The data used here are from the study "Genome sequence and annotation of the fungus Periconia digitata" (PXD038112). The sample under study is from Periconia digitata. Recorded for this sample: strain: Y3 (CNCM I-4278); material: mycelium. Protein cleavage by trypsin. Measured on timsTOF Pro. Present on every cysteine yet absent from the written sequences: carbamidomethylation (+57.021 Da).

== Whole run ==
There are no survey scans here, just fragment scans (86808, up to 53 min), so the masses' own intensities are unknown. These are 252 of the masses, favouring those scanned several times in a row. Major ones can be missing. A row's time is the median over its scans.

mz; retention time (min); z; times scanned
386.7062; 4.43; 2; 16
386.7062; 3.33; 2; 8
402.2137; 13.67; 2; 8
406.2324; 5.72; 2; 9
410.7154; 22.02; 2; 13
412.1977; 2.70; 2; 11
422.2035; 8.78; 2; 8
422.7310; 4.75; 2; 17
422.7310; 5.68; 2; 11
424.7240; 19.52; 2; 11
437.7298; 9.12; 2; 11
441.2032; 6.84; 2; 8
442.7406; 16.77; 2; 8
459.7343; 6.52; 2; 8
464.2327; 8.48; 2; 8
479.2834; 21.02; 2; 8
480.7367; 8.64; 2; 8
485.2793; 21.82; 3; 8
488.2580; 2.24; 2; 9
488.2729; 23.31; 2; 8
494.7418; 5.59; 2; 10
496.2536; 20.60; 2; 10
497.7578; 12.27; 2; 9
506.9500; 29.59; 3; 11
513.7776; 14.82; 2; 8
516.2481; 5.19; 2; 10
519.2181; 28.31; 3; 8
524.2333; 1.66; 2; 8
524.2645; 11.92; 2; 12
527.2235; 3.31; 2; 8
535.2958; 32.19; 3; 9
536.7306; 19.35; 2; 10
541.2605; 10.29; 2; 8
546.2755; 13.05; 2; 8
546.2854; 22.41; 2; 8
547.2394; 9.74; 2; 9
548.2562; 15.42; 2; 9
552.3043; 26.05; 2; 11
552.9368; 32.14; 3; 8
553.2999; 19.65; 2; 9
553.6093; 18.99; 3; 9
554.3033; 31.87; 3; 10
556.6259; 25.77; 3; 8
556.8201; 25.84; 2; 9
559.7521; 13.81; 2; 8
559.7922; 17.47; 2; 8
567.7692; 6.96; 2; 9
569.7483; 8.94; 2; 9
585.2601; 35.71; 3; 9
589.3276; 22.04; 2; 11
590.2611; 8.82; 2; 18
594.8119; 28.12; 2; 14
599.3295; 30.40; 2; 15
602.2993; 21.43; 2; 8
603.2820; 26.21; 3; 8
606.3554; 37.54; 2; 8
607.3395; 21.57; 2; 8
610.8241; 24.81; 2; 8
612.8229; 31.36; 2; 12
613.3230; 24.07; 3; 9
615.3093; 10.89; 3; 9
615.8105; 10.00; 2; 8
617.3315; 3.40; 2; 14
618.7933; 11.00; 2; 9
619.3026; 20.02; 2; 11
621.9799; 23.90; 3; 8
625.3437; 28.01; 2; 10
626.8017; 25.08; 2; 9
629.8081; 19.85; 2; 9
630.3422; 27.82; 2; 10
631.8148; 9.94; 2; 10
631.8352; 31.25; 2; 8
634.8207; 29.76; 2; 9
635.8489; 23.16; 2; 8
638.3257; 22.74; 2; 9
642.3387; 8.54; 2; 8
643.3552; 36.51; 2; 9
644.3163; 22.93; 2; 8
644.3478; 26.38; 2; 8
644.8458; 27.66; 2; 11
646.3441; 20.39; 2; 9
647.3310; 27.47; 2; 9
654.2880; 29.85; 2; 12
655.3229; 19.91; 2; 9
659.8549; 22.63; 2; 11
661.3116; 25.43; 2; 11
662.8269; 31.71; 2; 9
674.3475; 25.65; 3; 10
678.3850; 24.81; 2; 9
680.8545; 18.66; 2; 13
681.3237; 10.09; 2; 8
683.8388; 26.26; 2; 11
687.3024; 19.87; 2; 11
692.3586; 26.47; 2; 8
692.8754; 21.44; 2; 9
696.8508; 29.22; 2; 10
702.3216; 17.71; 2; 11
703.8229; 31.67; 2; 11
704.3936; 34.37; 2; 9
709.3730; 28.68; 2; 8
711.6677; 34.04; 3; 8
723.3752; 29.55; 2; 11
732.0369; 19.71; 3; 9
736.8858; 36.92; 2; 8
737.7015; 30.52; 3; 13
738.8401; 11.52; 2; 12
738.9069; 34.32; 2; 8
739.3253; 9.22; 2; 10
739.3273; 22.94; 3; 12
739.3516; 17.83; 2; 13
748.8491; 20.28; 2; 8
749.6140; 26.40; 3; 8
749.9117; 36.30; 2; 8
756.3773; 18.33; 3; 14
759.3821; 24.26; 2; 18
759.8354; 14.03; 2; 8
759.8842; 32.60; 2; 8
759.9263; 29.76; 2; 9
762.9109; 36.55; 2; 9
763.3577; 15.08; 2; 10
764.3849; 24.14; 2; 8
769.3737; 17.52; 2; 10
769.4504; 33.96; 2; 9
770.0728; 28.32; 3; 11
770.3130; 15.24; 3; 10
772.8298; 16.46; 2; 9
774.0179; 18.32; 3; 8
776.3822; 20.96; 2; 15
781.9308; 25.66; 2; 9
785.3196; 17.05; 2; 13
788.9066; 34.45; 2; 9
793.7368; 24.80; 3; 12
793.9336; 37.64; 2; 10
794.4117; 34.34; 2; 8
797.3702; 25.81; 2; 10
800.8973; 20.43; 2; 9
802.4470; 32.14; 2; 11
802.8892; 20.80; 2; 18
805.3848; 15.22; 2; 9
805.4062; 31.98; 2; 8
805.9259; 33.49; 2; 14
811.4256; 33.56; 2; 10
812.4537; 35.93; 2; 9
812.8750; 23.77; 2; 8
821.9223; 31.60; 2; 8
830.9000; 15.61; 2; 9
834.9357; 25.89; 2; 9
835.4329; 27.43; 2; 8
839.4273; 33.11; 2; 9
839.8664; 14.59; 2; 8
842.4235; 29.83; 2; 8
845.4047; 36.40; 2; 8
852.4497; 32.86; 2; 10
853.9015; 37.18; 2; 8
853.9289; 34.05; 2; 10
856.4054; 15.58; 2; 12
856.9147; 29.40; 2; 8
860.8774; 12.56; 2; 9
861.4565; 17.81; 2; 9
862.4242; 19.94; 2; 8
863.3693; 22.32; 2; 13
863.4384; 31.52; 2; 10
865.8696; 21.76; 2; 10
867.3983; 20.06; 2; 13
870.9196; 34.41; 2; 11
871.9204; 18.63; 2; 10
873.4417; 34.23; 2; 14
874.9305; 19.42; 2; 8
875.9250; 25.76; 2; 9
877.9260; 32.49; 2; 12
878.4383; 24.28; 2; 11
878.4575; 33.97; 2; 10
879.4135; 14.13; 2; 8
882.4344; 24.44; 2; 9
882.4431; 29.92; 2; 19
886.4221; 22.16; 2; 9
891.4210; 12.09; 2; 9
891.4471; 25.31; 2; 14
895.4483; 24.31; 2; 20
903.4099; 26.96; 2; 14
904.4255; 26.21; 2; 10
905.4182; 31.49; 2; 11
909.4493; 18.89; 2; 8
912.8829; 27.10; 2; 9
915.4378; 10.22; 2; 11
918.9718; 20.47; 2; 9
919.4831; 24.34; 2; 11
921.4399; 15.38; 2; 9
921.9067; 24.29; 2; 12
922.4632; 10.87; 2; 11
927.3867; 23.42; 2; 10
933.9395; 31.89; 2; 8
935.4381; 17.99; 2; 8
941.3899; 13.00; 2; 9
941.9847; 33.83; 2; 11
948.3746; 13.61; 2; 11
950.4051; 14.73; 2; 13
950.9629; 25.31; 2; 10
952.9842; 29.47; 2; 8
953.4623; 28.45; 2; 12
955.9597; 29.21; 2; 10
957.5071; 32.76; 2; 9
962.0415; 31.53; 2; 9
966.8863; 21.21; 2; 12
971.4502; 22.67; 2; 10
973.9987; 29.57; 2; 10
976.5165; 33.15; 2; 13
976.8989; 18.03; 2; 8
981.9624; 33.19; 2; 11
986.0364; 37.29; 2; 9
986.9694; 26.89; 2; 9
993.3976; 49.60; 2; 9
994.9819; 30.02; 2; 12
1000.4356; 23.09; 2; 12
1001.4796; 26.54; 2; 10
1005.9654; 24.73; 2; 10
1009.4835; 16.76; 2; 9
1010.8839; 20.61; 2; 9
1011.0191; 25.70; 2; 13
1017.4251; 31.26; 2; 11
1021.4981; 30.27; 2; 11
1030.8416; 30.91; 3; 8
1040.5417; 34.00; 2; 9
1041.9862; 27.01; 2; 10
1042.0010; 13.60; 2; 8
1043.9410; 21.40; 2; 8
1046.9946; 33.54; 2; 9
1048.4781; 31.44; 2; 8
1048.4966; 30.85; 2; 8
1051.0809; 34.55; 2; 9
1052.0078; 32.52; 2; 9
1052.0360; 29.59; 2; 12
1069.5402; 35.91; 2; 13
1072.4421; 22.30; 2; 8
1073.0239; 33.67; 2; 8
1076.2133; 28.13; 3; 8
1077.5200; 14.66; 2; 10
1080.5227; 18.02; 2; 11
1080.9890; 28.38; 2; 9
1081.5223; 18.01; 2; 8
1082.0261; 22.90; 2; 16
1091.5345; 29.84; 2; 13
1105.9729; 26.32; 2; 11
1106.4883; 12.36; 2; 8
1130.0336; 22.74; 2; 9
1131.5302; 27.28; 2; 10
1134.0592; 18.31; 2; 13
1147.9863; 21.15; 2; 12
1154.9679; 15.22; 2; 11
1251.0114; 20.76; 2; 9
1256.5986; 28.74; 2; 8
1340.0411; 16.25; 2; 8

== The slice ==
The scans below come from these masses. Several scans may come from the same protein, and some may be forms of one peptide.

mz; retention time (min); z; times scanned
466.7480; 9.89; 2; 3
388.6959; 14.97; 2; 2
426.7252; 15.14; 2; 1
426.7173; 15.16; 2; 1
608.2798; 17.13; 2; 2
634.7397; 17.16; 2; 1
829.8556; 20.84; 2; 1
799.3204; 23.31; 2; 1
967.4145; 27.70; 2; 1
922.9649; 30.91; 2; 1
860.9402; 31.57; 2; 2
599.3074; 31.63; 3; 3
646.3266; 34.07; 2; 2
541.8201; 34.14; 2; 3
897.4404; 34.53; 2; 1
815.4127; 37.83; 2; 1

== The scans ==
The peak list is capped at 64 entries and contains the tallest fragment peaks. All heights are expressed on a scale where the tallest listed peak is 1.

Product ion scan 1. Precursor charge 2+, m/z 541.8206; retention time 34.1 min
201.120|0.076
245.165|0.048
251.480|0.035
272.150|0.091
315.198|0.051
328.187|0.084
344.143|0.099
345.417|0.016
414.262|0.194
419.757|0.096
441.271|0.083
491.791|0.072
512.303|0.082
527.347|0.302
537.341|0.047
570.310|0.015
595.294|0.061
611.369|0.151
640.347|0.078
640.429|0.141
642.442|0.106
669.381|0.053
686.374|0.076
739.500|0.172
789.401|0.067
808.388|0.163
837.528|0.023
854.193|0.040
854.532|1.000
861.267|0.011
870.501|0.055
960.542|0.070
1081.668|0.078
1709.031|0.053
Assignments: 315.20 y3, 414.26 y4, 527.35 y5, 640.43 y6, 739.50 y7, 854.53 y8, 344.14 b3, 669.38 b6, 201.12 a2
Sequence: DIDVILVAPK, probability 0.99
From: Ketol-acid reductoisomerase, mitochondrial (PDIGIT_LOCUS3284, A0A9W4XM89)

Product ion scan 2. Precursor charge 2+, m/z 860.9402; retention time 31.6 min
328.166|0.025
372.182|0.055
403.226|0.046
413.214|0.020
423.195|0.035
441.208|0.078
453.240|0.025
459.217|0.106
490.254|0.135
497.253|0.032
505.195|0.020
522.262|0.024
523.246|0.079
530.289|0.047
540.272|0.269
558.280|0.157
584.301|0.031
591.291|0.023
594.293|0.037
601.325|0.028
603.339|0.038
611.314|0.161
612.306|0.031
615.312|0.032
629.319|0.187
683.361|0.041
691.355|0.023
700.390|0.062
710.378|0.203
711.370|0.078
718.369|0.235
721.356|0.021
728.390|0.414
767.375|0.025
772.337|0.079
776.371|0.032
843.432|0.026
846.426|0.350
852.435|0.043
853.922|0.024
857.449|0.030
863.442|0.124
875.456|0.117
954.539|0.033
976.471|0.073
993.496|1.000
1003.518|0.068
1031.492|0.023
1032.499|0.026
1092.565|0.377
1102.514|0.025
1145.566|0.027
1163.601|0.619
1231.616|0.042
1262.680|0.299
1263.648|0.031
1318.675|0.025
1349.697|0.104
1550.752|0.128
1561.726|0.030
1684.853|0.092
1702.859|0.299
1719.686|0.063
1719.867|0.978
Assignments: 403.23 y4, 490.25 y5, 603.34 y6, 718.37 y7, 846.43 y8, 993.50 y9, 497.25 y9++, 1092.57 y10, 1163.60 y11, 1262.68 y12, 1349.70 y13, 1550.75 y15, 372.18 b4, 459.22 b5, 558.28 b6, 629.32 b7, 728.39 b8, 875.46 b9, 1003.52 b10, 1231.62 b12, 1318.68 b13, 976.47 y9-NH3, 1145.57 y11-H2O, 767.38 y15-NH3++, 441.21 b5-H2O, 540.27 b6-H2O, 611.31 b7-H2O, 612.31 b7-NH3, 710.38 b8-H2O, 711.37 b8-NH3, 857.45 b9-H2O, 530.29 a6, 601.33 a7, 700.39 a8, 852.44 precursor-NH3++
Sequence: GINSSVAVFQDISGQAK, probability 0.99
From: Ketol-acid reductoisomerase, mitochondrial (PDIGIT_LOCUS3284, A0A9W4XM89)

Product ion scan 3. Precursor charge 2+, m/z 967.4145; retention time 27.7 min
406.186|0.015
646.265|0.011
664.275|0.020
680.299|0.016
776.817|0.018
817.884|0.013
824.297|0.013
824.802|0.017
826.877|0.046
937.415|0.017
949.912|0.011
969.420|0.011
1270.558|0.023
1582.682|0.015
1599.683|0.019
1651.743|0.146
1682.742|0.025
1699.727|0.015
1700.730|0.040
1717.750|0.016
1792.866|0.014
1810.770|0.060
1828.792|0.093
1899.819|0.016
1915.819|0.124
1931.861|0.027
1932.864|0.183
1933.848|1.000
Assignments: 406.19 y4, 664.28 y6, 680.30 b7, 1270.56 b12, 1599.68 b15, 1700.73 b16, 1828.79 b17, 646.27 y6-H2O, 1682.74 b16-H2O, 1810.77 b17-H2O
Sequence: GHTPSEAFNETVEEATQS, probability 0.90
From: Ketol-acid reductoisomerase, mitochondrial (PDIGIT_LOCUS3284, A0A9W4XM89)

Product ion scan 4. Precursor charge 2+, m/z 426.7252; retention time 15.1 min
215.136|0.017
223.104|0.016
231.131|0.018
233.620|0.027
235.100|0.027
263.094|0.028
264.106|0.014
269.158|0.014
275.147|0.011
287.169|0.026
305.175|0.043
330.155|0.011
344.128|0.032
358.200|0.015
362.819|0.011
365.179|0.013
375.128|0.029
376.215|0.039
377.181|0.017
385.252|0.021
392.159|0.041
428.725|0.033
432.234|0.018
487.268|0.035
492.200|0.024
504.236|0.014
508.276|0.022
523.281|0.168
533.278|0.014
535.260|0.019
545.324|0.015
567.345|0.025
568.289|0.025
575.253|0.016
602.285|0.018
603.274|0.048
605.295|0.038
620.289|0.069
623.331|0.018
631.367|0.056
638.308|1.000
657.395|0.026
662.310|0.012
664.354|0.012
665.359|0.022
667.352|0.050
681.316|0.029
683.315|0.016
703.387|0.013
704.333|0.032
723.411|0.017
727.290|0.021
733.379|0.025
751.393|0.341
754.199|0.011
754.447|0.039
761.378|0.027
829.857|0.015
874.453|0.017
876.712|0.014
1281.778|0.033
Assignments: 305.18 y3, 376.22 y4, 523.28 y5, 638.31 y6, 751.39 y7, 215.14 b2, 605.30 b6, 231.13 y2-NH3, 287.17 y3-H2O, 358.20 y4-H2O, 620.29 y6-H2O, 733.38 y7-H2O, 377.18 FAGT internal
Sequence: TIDFAGTK, probability 0.99
From: Ketol-acid reductoisomerase, mitochondrial (PDIGIT_LOCUS3284, A0A9W4XM89)

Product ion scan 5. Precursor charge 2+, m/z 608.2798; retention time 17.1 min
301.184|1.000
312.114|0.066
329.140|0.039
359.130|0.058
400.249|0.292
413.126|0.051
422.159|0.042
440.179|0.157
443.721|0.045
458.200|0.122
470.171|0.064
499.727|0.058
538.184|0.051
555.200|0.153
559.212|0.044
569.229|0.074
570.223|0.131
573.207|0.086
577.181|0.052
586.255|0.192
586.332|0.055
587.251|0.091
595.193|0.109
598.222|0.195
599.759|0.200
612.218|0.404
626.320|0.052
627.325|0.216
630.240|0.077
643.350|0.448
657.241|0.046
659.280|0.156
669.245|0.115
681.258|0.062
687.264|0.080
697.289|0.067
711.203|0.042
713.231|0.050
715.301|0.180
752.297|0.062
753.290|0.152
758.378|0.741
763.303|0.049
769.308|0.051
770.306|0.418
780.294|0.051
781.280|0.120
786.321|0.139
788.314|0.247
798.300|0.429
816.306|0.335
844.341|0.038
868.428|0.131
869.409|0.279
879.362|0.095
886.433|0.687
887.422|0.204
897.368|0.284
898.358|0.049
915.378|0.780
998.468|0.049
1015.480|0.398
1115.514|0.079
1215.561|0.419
Assignments: 301.18 y3, 400.25 y4, 586.33 y5, 643.35 y6, 758.38 y7, 886.43 y8, 443.72 y8++, 1015.48 y9, 573.21 b5, 630.24 b6, 816.31 b7, 915.38 b8, 626.32 y6-NH3, 868.43 y8-H2O, 869.41 y8-NH3, 499.73 y9-NH3++, 312.11 b3-H2O, 440.18 b4-H2O, 555.20 b5-H2O, 612.22 b6-H2O, 798.30 b7-H2O, 897.37 b8-H2O, 898.36 b8-NH3, 788.31 a7, 599.76 precursor-NH3++, 1215.56 precursor, 329.14 AEQ internal, 359.13 DGW internal, 458.20 DGWV internal
Sequence: EAEQDGWVPGK, probability 0.99
From: Ketol-acid reductoisomerase, mitochondrial (PDIGIT_LOCUS3284, A0A9W4XM89)

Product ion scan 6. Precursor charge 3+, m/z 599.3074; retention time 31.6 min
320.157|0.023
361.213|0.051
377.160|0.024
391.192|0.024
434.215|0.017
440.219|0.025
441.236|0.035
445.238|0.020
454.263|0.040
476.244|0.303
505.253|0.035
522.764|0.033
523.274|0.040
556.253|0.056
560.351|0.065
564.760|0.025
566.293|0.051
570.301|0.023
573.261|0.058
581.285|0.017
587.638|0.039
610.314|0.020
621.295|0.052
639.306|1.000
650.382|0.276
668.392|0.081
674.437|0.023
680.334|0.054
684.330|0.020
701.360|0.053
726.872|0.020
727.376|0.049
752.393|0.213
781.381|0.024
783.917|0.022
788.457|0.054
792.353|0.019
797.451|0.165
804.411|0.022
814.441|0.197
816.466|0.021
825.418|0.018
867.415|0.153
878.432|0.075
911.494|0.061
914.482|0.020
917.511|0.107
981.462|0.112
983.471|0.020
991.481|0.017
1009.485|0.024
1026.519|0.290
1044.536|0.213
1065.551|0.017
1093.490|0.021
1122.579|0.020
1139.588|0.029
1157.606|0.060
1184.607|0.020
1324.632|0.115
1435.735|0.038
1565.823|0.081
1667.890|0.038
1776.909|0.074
Assignments: 361.21 y3, 476.24 y4, 639.31 y5, 320.16 y5++, 752.39 y6, 867.42 y7, 434.22 y7++, 981.46 y8, 564.76 y9++, 1324.63 y11, 726.87 y12++, 1565.82 y13, 668.39 b6, 1044.54 b9, 522.76 b9++, 1157.61 b10, 1435.74 b12, 621.30 y5-H2O, 556.25 y9-NH3++, 825.42 y14-NH3++, 454.26 b4-H2O, 650.38 b6-H2O, 797.45 b7-H2O, 911.49 b8-H2O, 1026.52 b9-H2O, 1139.59 b10-H2O, 570.30 b10-H2O++, 573.26 PVFND internal
Sequence: ETLKPVFNDLYDSVR, probability 0.99
From: Ketol-acid reductoisomerase, mitochondrial (PDIGIT_LOCUS3284, A0A9W4XM89)

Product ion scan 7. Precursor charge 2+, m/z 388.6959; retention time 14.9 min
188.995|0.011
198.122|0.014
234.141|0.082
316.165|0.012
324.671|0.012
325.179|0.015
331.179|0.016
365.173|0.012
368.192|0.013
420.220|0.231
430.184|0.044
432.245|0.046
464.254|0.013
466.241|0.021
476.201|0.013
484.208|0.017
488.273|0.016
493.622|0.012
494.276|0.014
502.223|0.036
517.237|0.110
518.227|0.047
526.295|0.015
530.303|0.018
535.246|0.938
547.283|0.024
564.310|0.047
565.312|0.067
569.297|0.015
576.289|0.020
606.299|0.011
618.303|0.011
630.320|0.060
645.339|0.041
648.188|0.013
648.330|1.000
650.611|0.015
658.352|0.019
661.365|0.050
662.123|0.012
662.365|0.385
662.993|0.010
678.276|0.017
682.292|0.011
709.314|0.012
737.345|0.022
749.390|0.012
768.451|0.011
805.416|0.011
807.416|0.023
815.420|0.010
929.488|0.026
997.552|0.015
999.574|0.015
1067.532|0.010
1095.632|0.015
Assignments: 234.14 y2, 420.22 y3, 535.25 y4, 648.33 y5, 324.67 y5++, 517.24 y4-H2O, 630.32 y5-H2O, 502.22 IDWS internal
Sequence: GAIDWSK, probability 0.80
From: Ketol-acid reductoisomerase, mitochondrial (PDIGIT_LOCUS3284, A0A9W4XM89), if the peptide is right

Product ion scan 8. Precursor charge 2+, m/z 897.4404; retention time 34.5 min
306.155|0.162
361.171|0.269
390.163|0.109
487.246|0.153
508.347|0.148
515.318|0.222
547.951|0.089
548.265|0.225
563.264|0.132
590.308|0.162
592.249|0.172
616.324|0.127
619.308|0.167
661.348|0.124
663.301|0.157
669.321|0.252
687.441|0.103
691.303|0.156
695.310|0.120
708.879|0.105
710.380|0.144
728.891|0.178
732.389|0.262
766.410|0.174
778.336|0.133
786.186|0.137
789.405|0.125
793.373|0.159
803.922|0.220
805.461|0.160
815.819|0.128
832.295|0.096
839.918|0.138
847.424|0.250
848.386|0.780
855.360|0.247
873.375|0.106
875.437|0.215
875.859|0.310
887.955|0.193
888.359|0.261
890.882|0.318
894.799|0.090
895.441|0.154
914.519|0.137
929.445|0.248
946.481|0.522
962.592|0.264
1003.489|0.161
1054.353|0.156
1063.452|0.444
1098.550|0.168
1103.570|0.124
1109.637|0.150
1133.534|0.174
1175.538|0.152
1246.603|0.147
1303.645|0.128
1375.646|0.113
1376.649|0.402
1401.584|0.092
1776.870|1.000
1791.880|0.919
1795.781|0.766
Assignments: 306.16 y2, 563.26 y4, 848.39 y7, 1133.53 y10, 1246.60 y11, 1375.65 y12, 548.27 b5, 661.35 b6, 732.39 b7, 847.42 b8, 946.48 b9, 1003.49 b10, 929.45 y8-H2O
Sequence: AALYELADVGVEQEMR, probability 0.99
From: Cation efflux protein transmembrane domain-containing protein (PDIGIT_LOCUS10073, A0A9W4XX25)

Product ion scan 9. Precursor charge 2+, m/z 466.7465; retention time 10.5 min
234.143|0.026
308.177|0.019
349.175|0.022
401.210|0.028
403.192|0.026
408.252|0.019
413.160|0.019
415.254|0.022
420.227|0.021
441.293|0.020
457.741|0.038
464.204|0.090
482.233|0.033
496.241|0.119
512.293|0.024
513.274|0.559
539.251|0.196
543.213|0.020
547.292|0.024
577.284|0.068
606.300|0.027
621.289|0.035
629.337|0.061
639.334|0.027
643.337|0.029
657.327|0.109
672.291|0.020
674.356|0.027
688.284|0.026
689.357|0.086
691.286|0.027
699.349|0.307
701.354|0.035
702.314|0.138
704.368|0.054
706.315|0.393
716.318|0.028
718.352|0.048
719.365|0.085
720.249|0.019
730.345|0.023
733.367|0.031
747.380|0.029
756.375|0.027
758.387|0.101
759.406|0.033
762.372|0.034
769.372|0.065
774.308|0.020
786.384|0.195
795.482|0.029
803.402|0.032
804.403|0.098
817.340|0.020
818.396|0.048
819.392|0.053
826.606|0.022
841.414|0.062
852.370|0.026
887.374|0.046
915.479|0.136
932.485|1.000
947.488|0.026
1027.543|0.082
Assignments: 234.14 y2, 719.37 y6, 513.27 b5, 699.35 b6, 786.38 b7, 403.19 y3-NH3, 701.35 y6-H2O, 758.39 a7, 457.74 precursor-H2O++, 932.49 precursor
Sequence: RGAIDWSK, probability 0.45
From: Ketol-acid reductoisomerase, mitochondrial (PDIGIT_LOCUS3284, A0A9W4XM89), if the peptide is right

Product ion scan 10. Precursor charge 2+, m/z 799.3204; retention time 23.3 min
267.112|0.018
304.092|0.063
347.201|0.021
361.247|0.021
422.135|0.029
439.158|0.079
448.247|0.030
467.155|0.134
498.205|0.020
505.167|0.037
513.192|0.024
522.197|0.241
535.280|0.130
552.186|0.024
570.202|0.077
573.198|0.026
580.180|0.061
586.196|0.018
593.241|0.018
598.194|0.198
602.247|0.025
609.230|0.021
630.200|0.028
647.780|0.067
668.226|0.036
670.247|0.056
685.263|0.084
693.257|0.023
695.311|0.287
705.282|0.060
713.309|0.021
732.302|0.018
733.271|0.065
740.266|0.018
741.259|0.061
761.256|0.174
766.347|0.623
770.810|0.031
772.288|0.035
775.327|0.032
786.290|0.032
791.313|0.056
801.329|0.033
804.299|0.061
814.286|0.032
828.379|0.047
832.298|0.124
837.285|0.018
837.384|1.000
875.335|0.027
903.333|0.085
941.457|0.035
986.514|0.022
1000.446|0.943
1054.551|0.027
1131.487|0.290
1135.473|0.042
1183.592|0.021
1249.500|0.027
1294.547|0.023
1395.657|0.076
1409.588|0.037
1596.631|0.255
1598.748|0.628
Assignments: 347.20 y3, 448.25 y4, 535.28 y5, 695.31 y6, 766.35 y7, 837.38 y8, 1000.45 y9, 1131.49 y10, 1294.55 y11, 647.78 y11++, 1409.59 y12, 705.28 y12++, 770.81 y13++, 304.09 b3, 467.16 b4, 598.19 b5, 761.26 b6, 832.30 b7, 903.33 b8, 580.18 b5-H2O, 814.29 b7-H2O, 570.20 a5, 804.30 a7, 875.34 a8, 573.20 DYMY internal
Sequence: GMDYMYAACSTTAR, probability 0.99
From: Ketol-acid reductoisomerase, mitochondrial (PDIGIT_LOCUS3284, A0A9W4XM89)

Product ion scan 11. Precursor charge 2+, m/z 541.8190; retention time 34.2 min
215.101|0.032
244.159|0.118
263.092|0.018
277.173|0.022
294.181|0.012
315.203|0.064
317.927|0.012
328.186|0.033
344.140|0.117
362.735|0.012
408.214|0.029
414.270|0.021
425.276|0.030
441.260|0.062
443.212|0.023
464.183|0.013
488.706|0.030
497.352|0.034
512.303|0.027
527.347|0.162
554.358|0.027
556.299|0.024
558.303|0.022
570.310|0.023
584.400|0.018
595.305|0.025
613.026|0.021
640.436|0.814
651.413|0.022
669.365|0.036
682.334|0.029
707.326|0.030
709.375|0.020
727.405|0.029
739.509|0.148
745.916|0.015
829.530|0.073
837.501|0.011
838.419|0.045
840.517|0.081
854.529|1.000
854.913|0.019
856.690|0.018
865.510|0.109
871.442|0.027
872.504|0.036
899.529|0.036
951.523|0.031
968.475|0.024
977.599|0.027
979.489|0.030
Same precursor as scan 1 and at about the same time. The peaks in common include scan 1's b3, y3, y4, y5, y6, y7 and y8.
Assignments: 315.20 y3, 414.27 y4, 527.35 y5, 640.44 y6, 739.51 y7, 854.53 y8, 344.14 b3, 443.21 b4, 556.30 b5, 837.50 y8-NH3, 215.10 DV internal, 328.19 IDV internal
Sequence: DIDVILVAPK, probability 0.99
From: Ketol-acid reductoisomerase, mitochondrial (PDIGIT_LOCUS3284, A0A9W4XM89)

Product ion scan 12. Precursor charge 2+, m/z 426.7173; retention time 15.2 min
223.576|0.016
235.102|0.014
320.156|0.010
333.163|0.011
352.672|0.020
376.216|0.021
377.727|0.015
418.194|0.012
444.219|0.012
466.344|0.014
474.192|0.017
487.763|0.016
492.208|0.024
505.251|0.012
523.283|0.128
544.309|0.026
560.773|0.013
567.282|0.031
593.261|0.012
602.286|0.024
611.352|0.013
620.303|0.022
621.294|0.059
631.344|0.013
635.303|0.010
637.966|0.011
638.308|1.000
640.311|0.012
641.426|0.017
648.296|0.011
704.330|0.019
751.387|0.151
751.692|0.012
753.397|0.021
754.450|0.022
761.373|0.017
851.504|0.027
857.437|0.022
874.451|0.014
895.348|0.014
The same precursor as scan 4 and at about the same time. The peaks in common include that scan's y4, y5, y6 and y7.
Assignments: 376.22 y4, 523.28 y5, 638.31 y6, 751.39 y7, 620.30 y6-H2O, 621.29 y6-NH3
Sequence: TIDFAGTK, probability 0.85
From: Ketol-acid reductoisomerase, mitochondrial (PDIGIT_LOCUS3284, A0A9W4XM89)

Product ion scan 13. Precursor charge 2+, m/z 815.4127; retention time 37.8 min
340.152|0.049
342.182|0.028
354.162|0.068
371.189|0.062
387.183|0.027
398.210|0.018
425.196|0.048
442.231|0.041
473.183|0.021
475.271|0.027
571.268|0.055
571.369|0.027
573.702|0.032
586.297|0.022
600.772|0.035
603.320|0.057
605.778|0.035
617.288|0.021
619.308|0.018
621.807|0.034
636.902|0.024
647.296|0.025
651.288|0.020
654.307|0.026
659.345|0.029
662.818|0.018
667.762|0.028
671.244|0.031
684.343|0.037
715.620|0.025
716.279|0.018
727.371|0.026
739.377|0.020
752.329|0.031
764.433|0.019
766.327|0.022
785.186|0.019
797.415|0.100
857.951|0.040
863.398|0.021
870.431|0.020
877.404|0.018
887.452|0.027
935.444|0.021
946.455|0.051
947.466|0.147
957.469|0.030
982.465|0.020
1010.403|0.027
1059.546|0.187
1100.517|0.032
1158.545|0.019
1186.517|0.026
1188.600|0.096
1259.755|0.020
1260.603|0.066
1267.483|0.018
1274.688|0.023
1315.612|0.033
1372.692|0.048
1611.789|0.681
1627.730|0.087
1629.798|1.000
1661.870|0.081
Assignments: 603.32 y4, 946.46 y7, 1059.55 y8, 1188.60 y9, 1372.69 y11, 371.19 b3, 442.23 b4, 571.27 b5, 684.34 b6, 586.30 y4-NH3, 621.81 y10-NH3++, 354.16 b3-NH3, 425.20 b4-NH3, 1629.80 precursor
Sequence: QELAEIDDLEIWR, probability 0.90
From: Ketol-acid reductoisomerase, mitochondrial (PDIGIT_LOCUS3284, A0A9W4XM89)

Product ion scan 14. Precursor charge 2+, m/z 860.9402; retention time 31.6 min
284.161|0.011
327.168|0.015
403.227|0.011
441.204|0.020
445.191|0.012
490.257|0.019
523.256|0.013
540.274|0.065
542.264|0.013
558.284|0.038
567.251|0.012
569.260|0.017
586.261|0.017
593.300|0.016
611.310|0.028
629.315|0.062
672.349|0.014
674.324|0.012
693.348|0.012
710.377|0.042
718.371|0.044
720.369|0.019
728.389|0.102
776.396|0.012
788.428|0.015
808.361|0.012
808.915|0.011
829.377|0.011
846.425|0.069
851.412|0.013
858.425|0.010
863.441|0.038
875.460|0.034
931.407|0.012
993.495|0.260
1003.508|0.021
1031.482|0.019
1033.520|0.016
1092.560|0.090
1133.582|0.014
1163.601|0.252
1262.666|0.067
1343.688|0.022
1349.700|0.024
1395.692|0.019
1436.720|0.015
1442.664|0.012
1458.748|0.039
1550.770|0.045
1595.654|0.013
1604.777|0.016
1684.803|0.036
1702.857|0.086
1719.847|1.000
Same precursor as scan 2 and at about the same time. Recurring here: scan 2's y7, y8, y9, y10, y11, y12, y13 and y15.
Assignments: 403.23 y4, 490.26 y5, 718.37 y7, 846.43 y8, 993.50 y9, 1092.56 y10, 1163.60 y11, 1262.67 y12, 1349.70 y13, 1436.72 y14, 1550.77 y15, 558.28 b6, 629.32 b7, 728.39 b8, 875.46 b9, 1003.51 b10, 441.20 b5-H2O, 540.27 b6-H2O, 611.31 b7-H2O, 710.38 b8-H2O, 858.43 b9-NH3
Sequence: GINSSVAVFQDISGQAK, probability 0.99
From: Ketol-acid reductoisomerase, mitochondrial (PDIGIT_LOCUS3284, A0A9W4XM89)

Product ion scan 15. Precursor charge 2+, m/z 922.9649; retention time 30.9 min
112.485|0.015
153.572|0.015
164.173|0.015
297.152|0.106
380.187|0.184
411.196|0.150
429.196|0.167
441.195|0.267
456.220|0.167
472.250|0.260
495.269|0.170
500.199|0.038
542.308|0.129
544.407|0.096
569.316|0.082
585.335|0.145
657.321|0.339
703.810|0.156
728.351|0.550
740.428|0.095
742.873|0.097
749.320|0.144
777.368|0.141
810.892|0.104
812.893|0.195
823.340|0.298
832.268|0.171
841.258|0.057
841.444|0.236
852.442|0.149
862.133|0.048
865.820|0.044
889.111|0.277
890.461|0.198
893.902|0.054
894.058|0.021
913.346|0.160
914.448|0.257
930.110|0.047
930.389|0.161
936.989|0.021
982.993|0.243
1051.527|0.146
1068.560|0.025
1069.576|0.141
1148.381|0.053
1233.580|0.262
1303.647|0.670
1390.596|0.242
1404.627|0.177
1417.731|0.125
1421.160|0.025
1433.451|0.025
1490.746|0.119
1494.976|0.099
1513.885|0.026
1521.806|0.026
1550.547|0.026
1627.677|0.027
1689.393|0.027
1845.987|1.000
Assignments: 777.37 y7, 890.46 y8, 1303.65 y12, 728.35 b8, 841.44 b9, 1068.56 b11, 411.20 b5-H2O, 1051.53 b11-NH3, 914.45 precursor-NH3++
Sequence: AATNALADINIDSTAEVR, probability 0.35
From: Cation efflux protein transmembrane domain-containing protein (PDIGIT_LOCUS10073, A0A9W4XX25), if the peptide is right

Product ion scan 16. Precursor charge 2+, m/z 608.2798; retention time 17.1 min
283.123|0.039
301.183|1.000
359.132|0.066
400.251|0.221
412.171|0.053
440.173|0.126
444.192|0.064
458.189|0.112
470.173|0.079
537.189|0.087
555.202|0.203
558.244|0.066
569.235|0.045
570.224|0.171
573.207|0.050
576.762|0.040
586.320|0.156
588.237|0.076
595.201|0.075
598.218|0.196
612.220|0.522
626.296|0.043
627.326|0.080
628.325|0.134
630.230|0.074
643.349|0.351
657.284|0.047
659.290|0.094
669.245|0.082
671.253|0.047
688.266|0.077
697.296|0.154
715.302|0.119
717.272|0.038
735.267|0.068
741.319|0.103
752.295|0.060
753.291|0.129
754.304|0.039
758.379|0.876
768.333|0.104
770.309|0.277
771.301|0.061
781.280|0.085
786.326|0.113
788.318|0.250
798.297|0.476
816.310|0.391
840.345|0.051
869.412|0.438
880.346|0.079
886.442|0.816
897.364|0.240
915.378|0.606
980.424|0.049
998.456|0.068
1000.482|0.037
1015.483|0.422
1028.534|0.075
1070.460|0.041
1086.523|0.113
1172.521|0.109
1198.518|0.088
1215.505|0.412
Same precursor as scan 5 and at about the same time. Recurring here: that scan's b8, y3, y4, y5, y6, y7, y8 and y9.
Assignments: 301.18 y3, 400.25 y4, 586.32 y5, 643.35 y6, 758.38 y7, 886.44 y8, 1015.48 y9, 1086.52 y10, 458.19 b4, 573.21 b5, 630.23 b6, 816.31 b7, 915.38 b8, 869.41 y8-NH3, 998.46 y9-NH3, 440.17 b4-H2O, 555.20 b5-H2O, 612.22 b6-H2O, 798.30 b7-H2O, 897.36 b8-H2O, 788.32 a7, 359.13 DGW internal
Sequence: EAEQDGWVPGK, probability 0.99
From: Ketol-acid reductoisomerase, mitochondrial (PDIGIT_LOCUS3284, A0A9W4XM89)

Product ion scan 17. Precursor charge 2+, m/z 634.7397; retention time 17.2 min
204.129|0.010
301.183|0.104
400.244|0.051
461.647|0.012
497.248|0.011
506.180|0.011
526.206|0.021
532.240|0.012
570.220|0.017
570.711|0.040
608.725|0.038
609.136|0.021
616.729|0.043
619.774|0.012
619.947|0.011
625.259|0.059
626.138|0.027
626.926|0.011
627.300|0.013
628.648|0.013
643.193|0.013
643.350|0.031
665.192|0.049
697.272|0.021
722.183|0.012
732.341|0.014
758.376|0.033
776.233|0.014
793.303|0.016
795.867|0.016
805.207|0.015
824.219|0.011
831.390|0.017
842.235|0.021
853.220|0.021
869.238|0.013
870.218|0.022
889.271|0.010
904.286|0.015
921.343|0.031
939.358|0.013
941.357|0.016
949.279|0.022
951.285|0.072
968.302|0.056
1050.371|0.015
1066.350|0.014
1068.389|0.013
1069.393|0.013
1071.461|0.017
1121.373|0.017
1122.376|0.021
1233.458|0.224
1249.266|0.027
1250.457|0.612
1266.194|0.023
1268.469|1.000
Assignments: 301.18 y3, 643.35 y6, 758.38 y7, 1068.39 y9, 570.22 y10++, 626.14 b5, 869.24 b7, 968.30 b8, 1122.38 b10, 1050.37 y9-H2O, 951.29 b8-NH3, 1268.47 precursor, 1069.39 y9 13C
Sequence: EAEQDGWVPGK and an iron(III) ion in place of three protons (+52.911 Da), position not fixed by the fragments, probability 0.40
From: Ketol-acid reductoisomerase, mitochondrial (PDIGIT_LOCUS3284, A0A9W4XM89), if the peptide is right

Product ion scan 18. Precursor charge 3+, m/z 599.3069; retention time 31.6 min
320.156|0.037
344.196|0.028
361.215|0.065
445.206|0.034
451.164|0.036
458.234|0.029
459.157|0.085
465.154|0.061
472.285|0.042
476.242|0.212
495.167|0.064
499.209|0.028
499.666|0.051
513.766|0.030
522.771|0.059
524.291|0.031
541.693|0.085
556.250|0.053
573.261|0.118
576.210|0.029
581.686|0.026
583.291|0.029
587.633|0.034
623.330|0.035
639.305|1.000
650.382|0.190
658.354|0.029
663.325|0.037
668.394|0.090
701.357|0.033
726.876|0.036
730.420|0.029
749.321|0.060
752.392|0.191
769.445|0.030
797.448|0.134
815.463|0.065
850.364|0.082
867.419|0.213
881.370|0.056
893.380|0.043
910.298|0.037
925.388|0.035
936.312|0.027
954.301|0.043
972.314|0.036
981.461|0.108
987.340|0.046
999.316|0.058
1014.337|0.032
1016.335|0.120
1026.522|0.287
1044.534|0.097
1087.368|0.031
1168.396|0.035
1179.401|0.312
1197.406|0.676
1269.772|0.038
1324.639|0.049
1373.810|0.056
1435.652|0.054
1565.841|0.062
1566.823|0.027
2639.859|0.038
Same precursor as scan 6 and at about the same time. Shared peaks include that scan's y5, y5++, y6, y7, y8, y11, y12++ and y13.
Assignments: 361.22 y3, 476.24 y4, 639.31 y5, 320.16 y5++, 752.39 y6, 867.42 y7, 981.46 y8, 1324.64 y11, 726.88 y12++, 1565.84 y13, 472.29 b4, 668.39 b6, 815.46 b7, 1044.53 b9, 522.77 b9++, 344.20 y3-NH3, 458.23 y4-H2O, 556.25 y9-NH3++, 650.38 b6-H2O, 797.45 b7-H2O, 1026.52 b9-H2O, 513.77 b9-H2O++, 573.26 PVFND internal
Sequence: ETLKPVFNDLYDSVR, probability 0.99
From: Ketol-acid reductoisomerase, mitochondrial (PDIGIT_LOCUS3284, A0A9W4XM89)

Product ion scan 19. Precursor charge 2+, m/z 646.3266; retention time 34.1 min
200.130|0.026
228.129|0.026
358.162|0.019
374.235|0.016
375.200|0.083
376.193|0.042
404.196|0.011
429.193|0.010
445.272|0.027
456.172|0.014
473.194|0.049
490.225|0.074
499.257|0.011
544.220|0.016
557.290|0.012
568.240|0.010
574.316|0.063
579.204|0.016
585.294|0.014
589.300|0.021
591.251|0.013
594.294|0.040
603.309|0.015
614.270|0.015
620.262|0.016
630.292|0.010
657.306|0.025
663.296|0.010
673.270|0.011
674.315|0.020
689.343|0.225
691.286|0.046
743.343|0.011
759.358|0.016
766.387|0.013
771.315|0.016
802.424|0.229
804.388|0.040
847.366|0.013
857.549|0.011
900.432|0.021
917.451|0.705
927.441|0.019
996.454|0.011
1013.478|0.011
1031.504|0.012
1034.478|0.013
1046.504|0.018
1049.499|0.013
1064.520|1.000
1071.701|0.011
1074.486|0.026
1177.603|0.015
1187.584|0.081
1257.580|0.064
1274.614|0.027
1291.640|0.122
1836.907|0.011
Assignments: 374.24 y3, 445.27 y4, 574.32 y5, 689.34 y6, 802.42 y7, 917.45 y8, 1064.52 y9, 1177.60 y10, 589.30 y10++, 228.13 b2, 375.20 b3, 490.23 b4, 603.31 b5, 1031.50 b9, 557.29 y5-NH3, 900.43 y8-NH3, 1046.50 y9-H2O, 473.19 b4-NH3, 585.29 b5-H2O, 1013.48 b9-H2O, 1291.64 precursor, 429.19 IDEA internal
Sequence: NLFDIDEAINK, probability 0.99
From: Ketol-acid reductoisomerase, mitochondrial (PDIGIT_LOCUS3284, A0A9W4XM89)

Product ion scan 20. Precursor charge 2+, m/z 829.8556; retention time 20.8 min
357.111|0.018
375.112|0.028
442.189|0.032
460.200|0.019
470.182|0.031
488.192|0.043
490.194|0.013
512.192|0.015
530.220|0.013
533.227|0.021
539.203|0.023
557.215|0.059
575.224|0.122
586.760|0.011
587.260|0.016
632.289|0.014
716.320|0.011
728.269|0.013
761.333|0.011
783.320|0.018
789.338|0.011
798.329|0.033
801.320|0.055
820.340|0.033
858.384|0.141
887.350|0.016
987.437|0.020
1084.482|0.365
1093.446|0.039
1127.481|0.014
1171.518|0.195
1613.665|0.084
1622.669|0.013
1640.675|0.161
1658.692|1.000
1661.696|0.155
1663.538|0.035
Assignments: 533.23 y4, 632.29 y5, 761.33 y6, 858.38 y7, 987.44 y8, 1084.48 y9, 1171.52 y10, 375.11 b4, 488.19 b5, 575.22 b6, 801.32 b8, 357.11 b4-H2O, 470.18 b5-H2O, 557.22 b6-H2O, 783.32 b8-H2O, 460.20 a5, 1658.69 precursor
Sequence: DGDSLSPEPEVDQDR, probability 0.99
From: Cation efflux protein transmembrane domain-containing protein (PDIGIT_LOCUS10073, A0A9W4XX25)

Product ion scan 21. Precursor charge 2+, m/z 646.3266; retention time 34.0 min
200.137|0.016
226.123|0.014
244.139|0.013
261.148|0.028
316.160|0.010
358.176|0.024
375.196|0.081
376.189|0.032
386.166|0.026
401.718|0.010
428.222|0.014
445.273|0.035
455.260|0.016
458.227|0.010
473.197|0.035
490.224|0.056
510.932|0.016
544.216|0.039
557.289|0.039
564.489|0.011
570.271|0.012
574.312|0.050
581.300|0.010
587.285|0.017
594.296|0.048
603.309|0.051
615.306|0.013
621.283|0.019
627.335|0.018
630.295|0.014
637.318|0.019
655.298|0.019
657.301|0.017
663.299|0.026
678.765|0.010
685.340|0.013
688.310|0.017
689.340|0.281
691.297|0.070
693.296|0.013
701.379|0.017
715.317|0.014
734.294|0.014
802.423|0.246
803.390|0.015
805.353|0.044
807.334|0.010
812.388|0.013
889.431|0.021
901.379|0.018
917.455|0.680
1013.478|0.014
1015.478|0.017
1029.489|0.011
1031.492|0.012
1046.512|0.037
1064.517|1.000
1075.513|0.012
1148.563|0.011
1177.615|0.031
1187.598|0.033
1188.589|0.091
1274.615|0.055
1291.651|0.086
Same precursor as scan 19 and at about the same time. Shared peaks include that scan's b9, y4, y5, y6, y7, y8, y9 and y10.
Assignments: 445.27 y4, 574.31 y5, 689.34 y6, 802.42 y7, 401.72 y7++, 917.46 y8, 1064.52 y9, 1177.62 y10, 375.20 b3, 490.22 b4, 603.31 b5, 1031.49 b9, 557.29 y5-NH3, 1046.51 y9-H2O, 358.18 b3-NH3, 473.20 b4-NH3, 901.38 b8-NH3, 1013.48 b9-H2O, 200.14 a2, 637.32 precursor-H2O++
Sequence: NLFDIDEAINK, probability 0.99
From: Ketol-acid reductoisomerase, mitochondrial (PDIGIT_LOCUS3284, A0A9W4XM89)

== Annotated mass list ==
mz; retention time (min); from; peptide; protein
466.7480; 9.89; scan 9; RGAIDWSK (only a guess); Ketol-acid reductoisomerase, mitochondrial (A0A9W4XM89), if the peptide is right
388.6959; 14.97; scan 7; GAIDWSK (uncertain); Ketol-acid reductoisomerase, mitochondrial (A0A9W4XM89), if the peptide is right
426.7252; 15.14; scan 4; TIDFAGTK; Ketol-acid reductoisomerase, mitochondrial (A0A9W4XM89)
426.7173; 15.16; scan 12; TIDFAGTK; Ketol-acid reductoisomerase, mitochondrial (A0A9W4XM89)
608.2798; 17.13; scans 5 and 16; EAEQDGWVPGK; Ketol-acid reductoisomerase, mitochondrial (A0A9W4XM89)
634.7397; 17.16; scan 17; EAEQDGWVPGK with an iron(III) ion in place of three protons (+52.911 Da); the site is not settled (only a guess); Ketol-acid reductoisomerase, mitochondrial (A0A9W4XM89), if the peptide is right
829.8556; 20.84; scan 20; DGDSLSPEPEVDQDR; Cation efflux protein transmembrane domain-containing protein (A0A9W4XX25)
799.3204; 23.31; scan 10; GMDYMYAACSTTAR; Ketol-acid reductoisomerase, mitochondrial (A0A9W4XM89)
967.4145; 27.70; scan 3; GHTPSEAFNETVEEATQS; Ketol-acid reductoisomerase, mitochondrial (A0A9W4XM89)
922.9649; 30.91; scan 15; AATNALADINIDSTAEVR (only a guess); Cation efflux protein transmembrane domain-containing protein (A0A9W4XX25), if the peptide is right
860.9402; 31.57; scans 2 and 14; GINSSVAVFQDISGQAK; Ketol-acid reductoisomerase, mitochondrial (A0A9W4XM89)
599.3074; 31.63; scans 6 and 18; ETLKPVFNDLYDSVR; Ketol-acid reductoisomerase, mitochondrial (A0A9W4XM89)
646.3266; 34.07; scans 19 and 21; NLFDIDEAINK; Ketol-acid reductoisomerase, mitochondrial (A0A9W4XM89)
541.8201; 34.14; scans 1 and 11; DIDVILVAPK; Ketol-acid reductoisomerase, mitochondrial (A0A9W4XM89)
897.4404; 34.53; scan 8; AALYELADVGVEQEMR; Cation efflux protein transmembrane domain-containing protein (A0A9W4XX25)
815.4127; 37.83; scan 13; QELAEIDDLEIWR; Ketol-acid reductoisomerase, mitochondrial (A0A9W4XM89)

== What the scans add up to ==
- Scans 1, 2, 3, 4, 5, 6, 10, 11, 12, 13, 14, 16, 18, 19 and 21: 9 peptides of Ketol-acid reductoisomerase, mitochondrial (PDIGIT_LOCUS3284, A0A9W4XM89). These scans cover residues 61-68, 127-148, 199-208, 223-239, 293-310, 319-332, 344-358 and 381-393 of its 407 residues. Scans 7, 9 and 17 may belong here too.
- Scans 8 and 20: 2 peptides of Cation efflux protein transmembrane domain-containing protein (PDIGIT_LOCUS10073, A0A9W4XX25). These scans cover residues 342-357 and 454-468 of its 486 residues. Scan 15 may belong here too.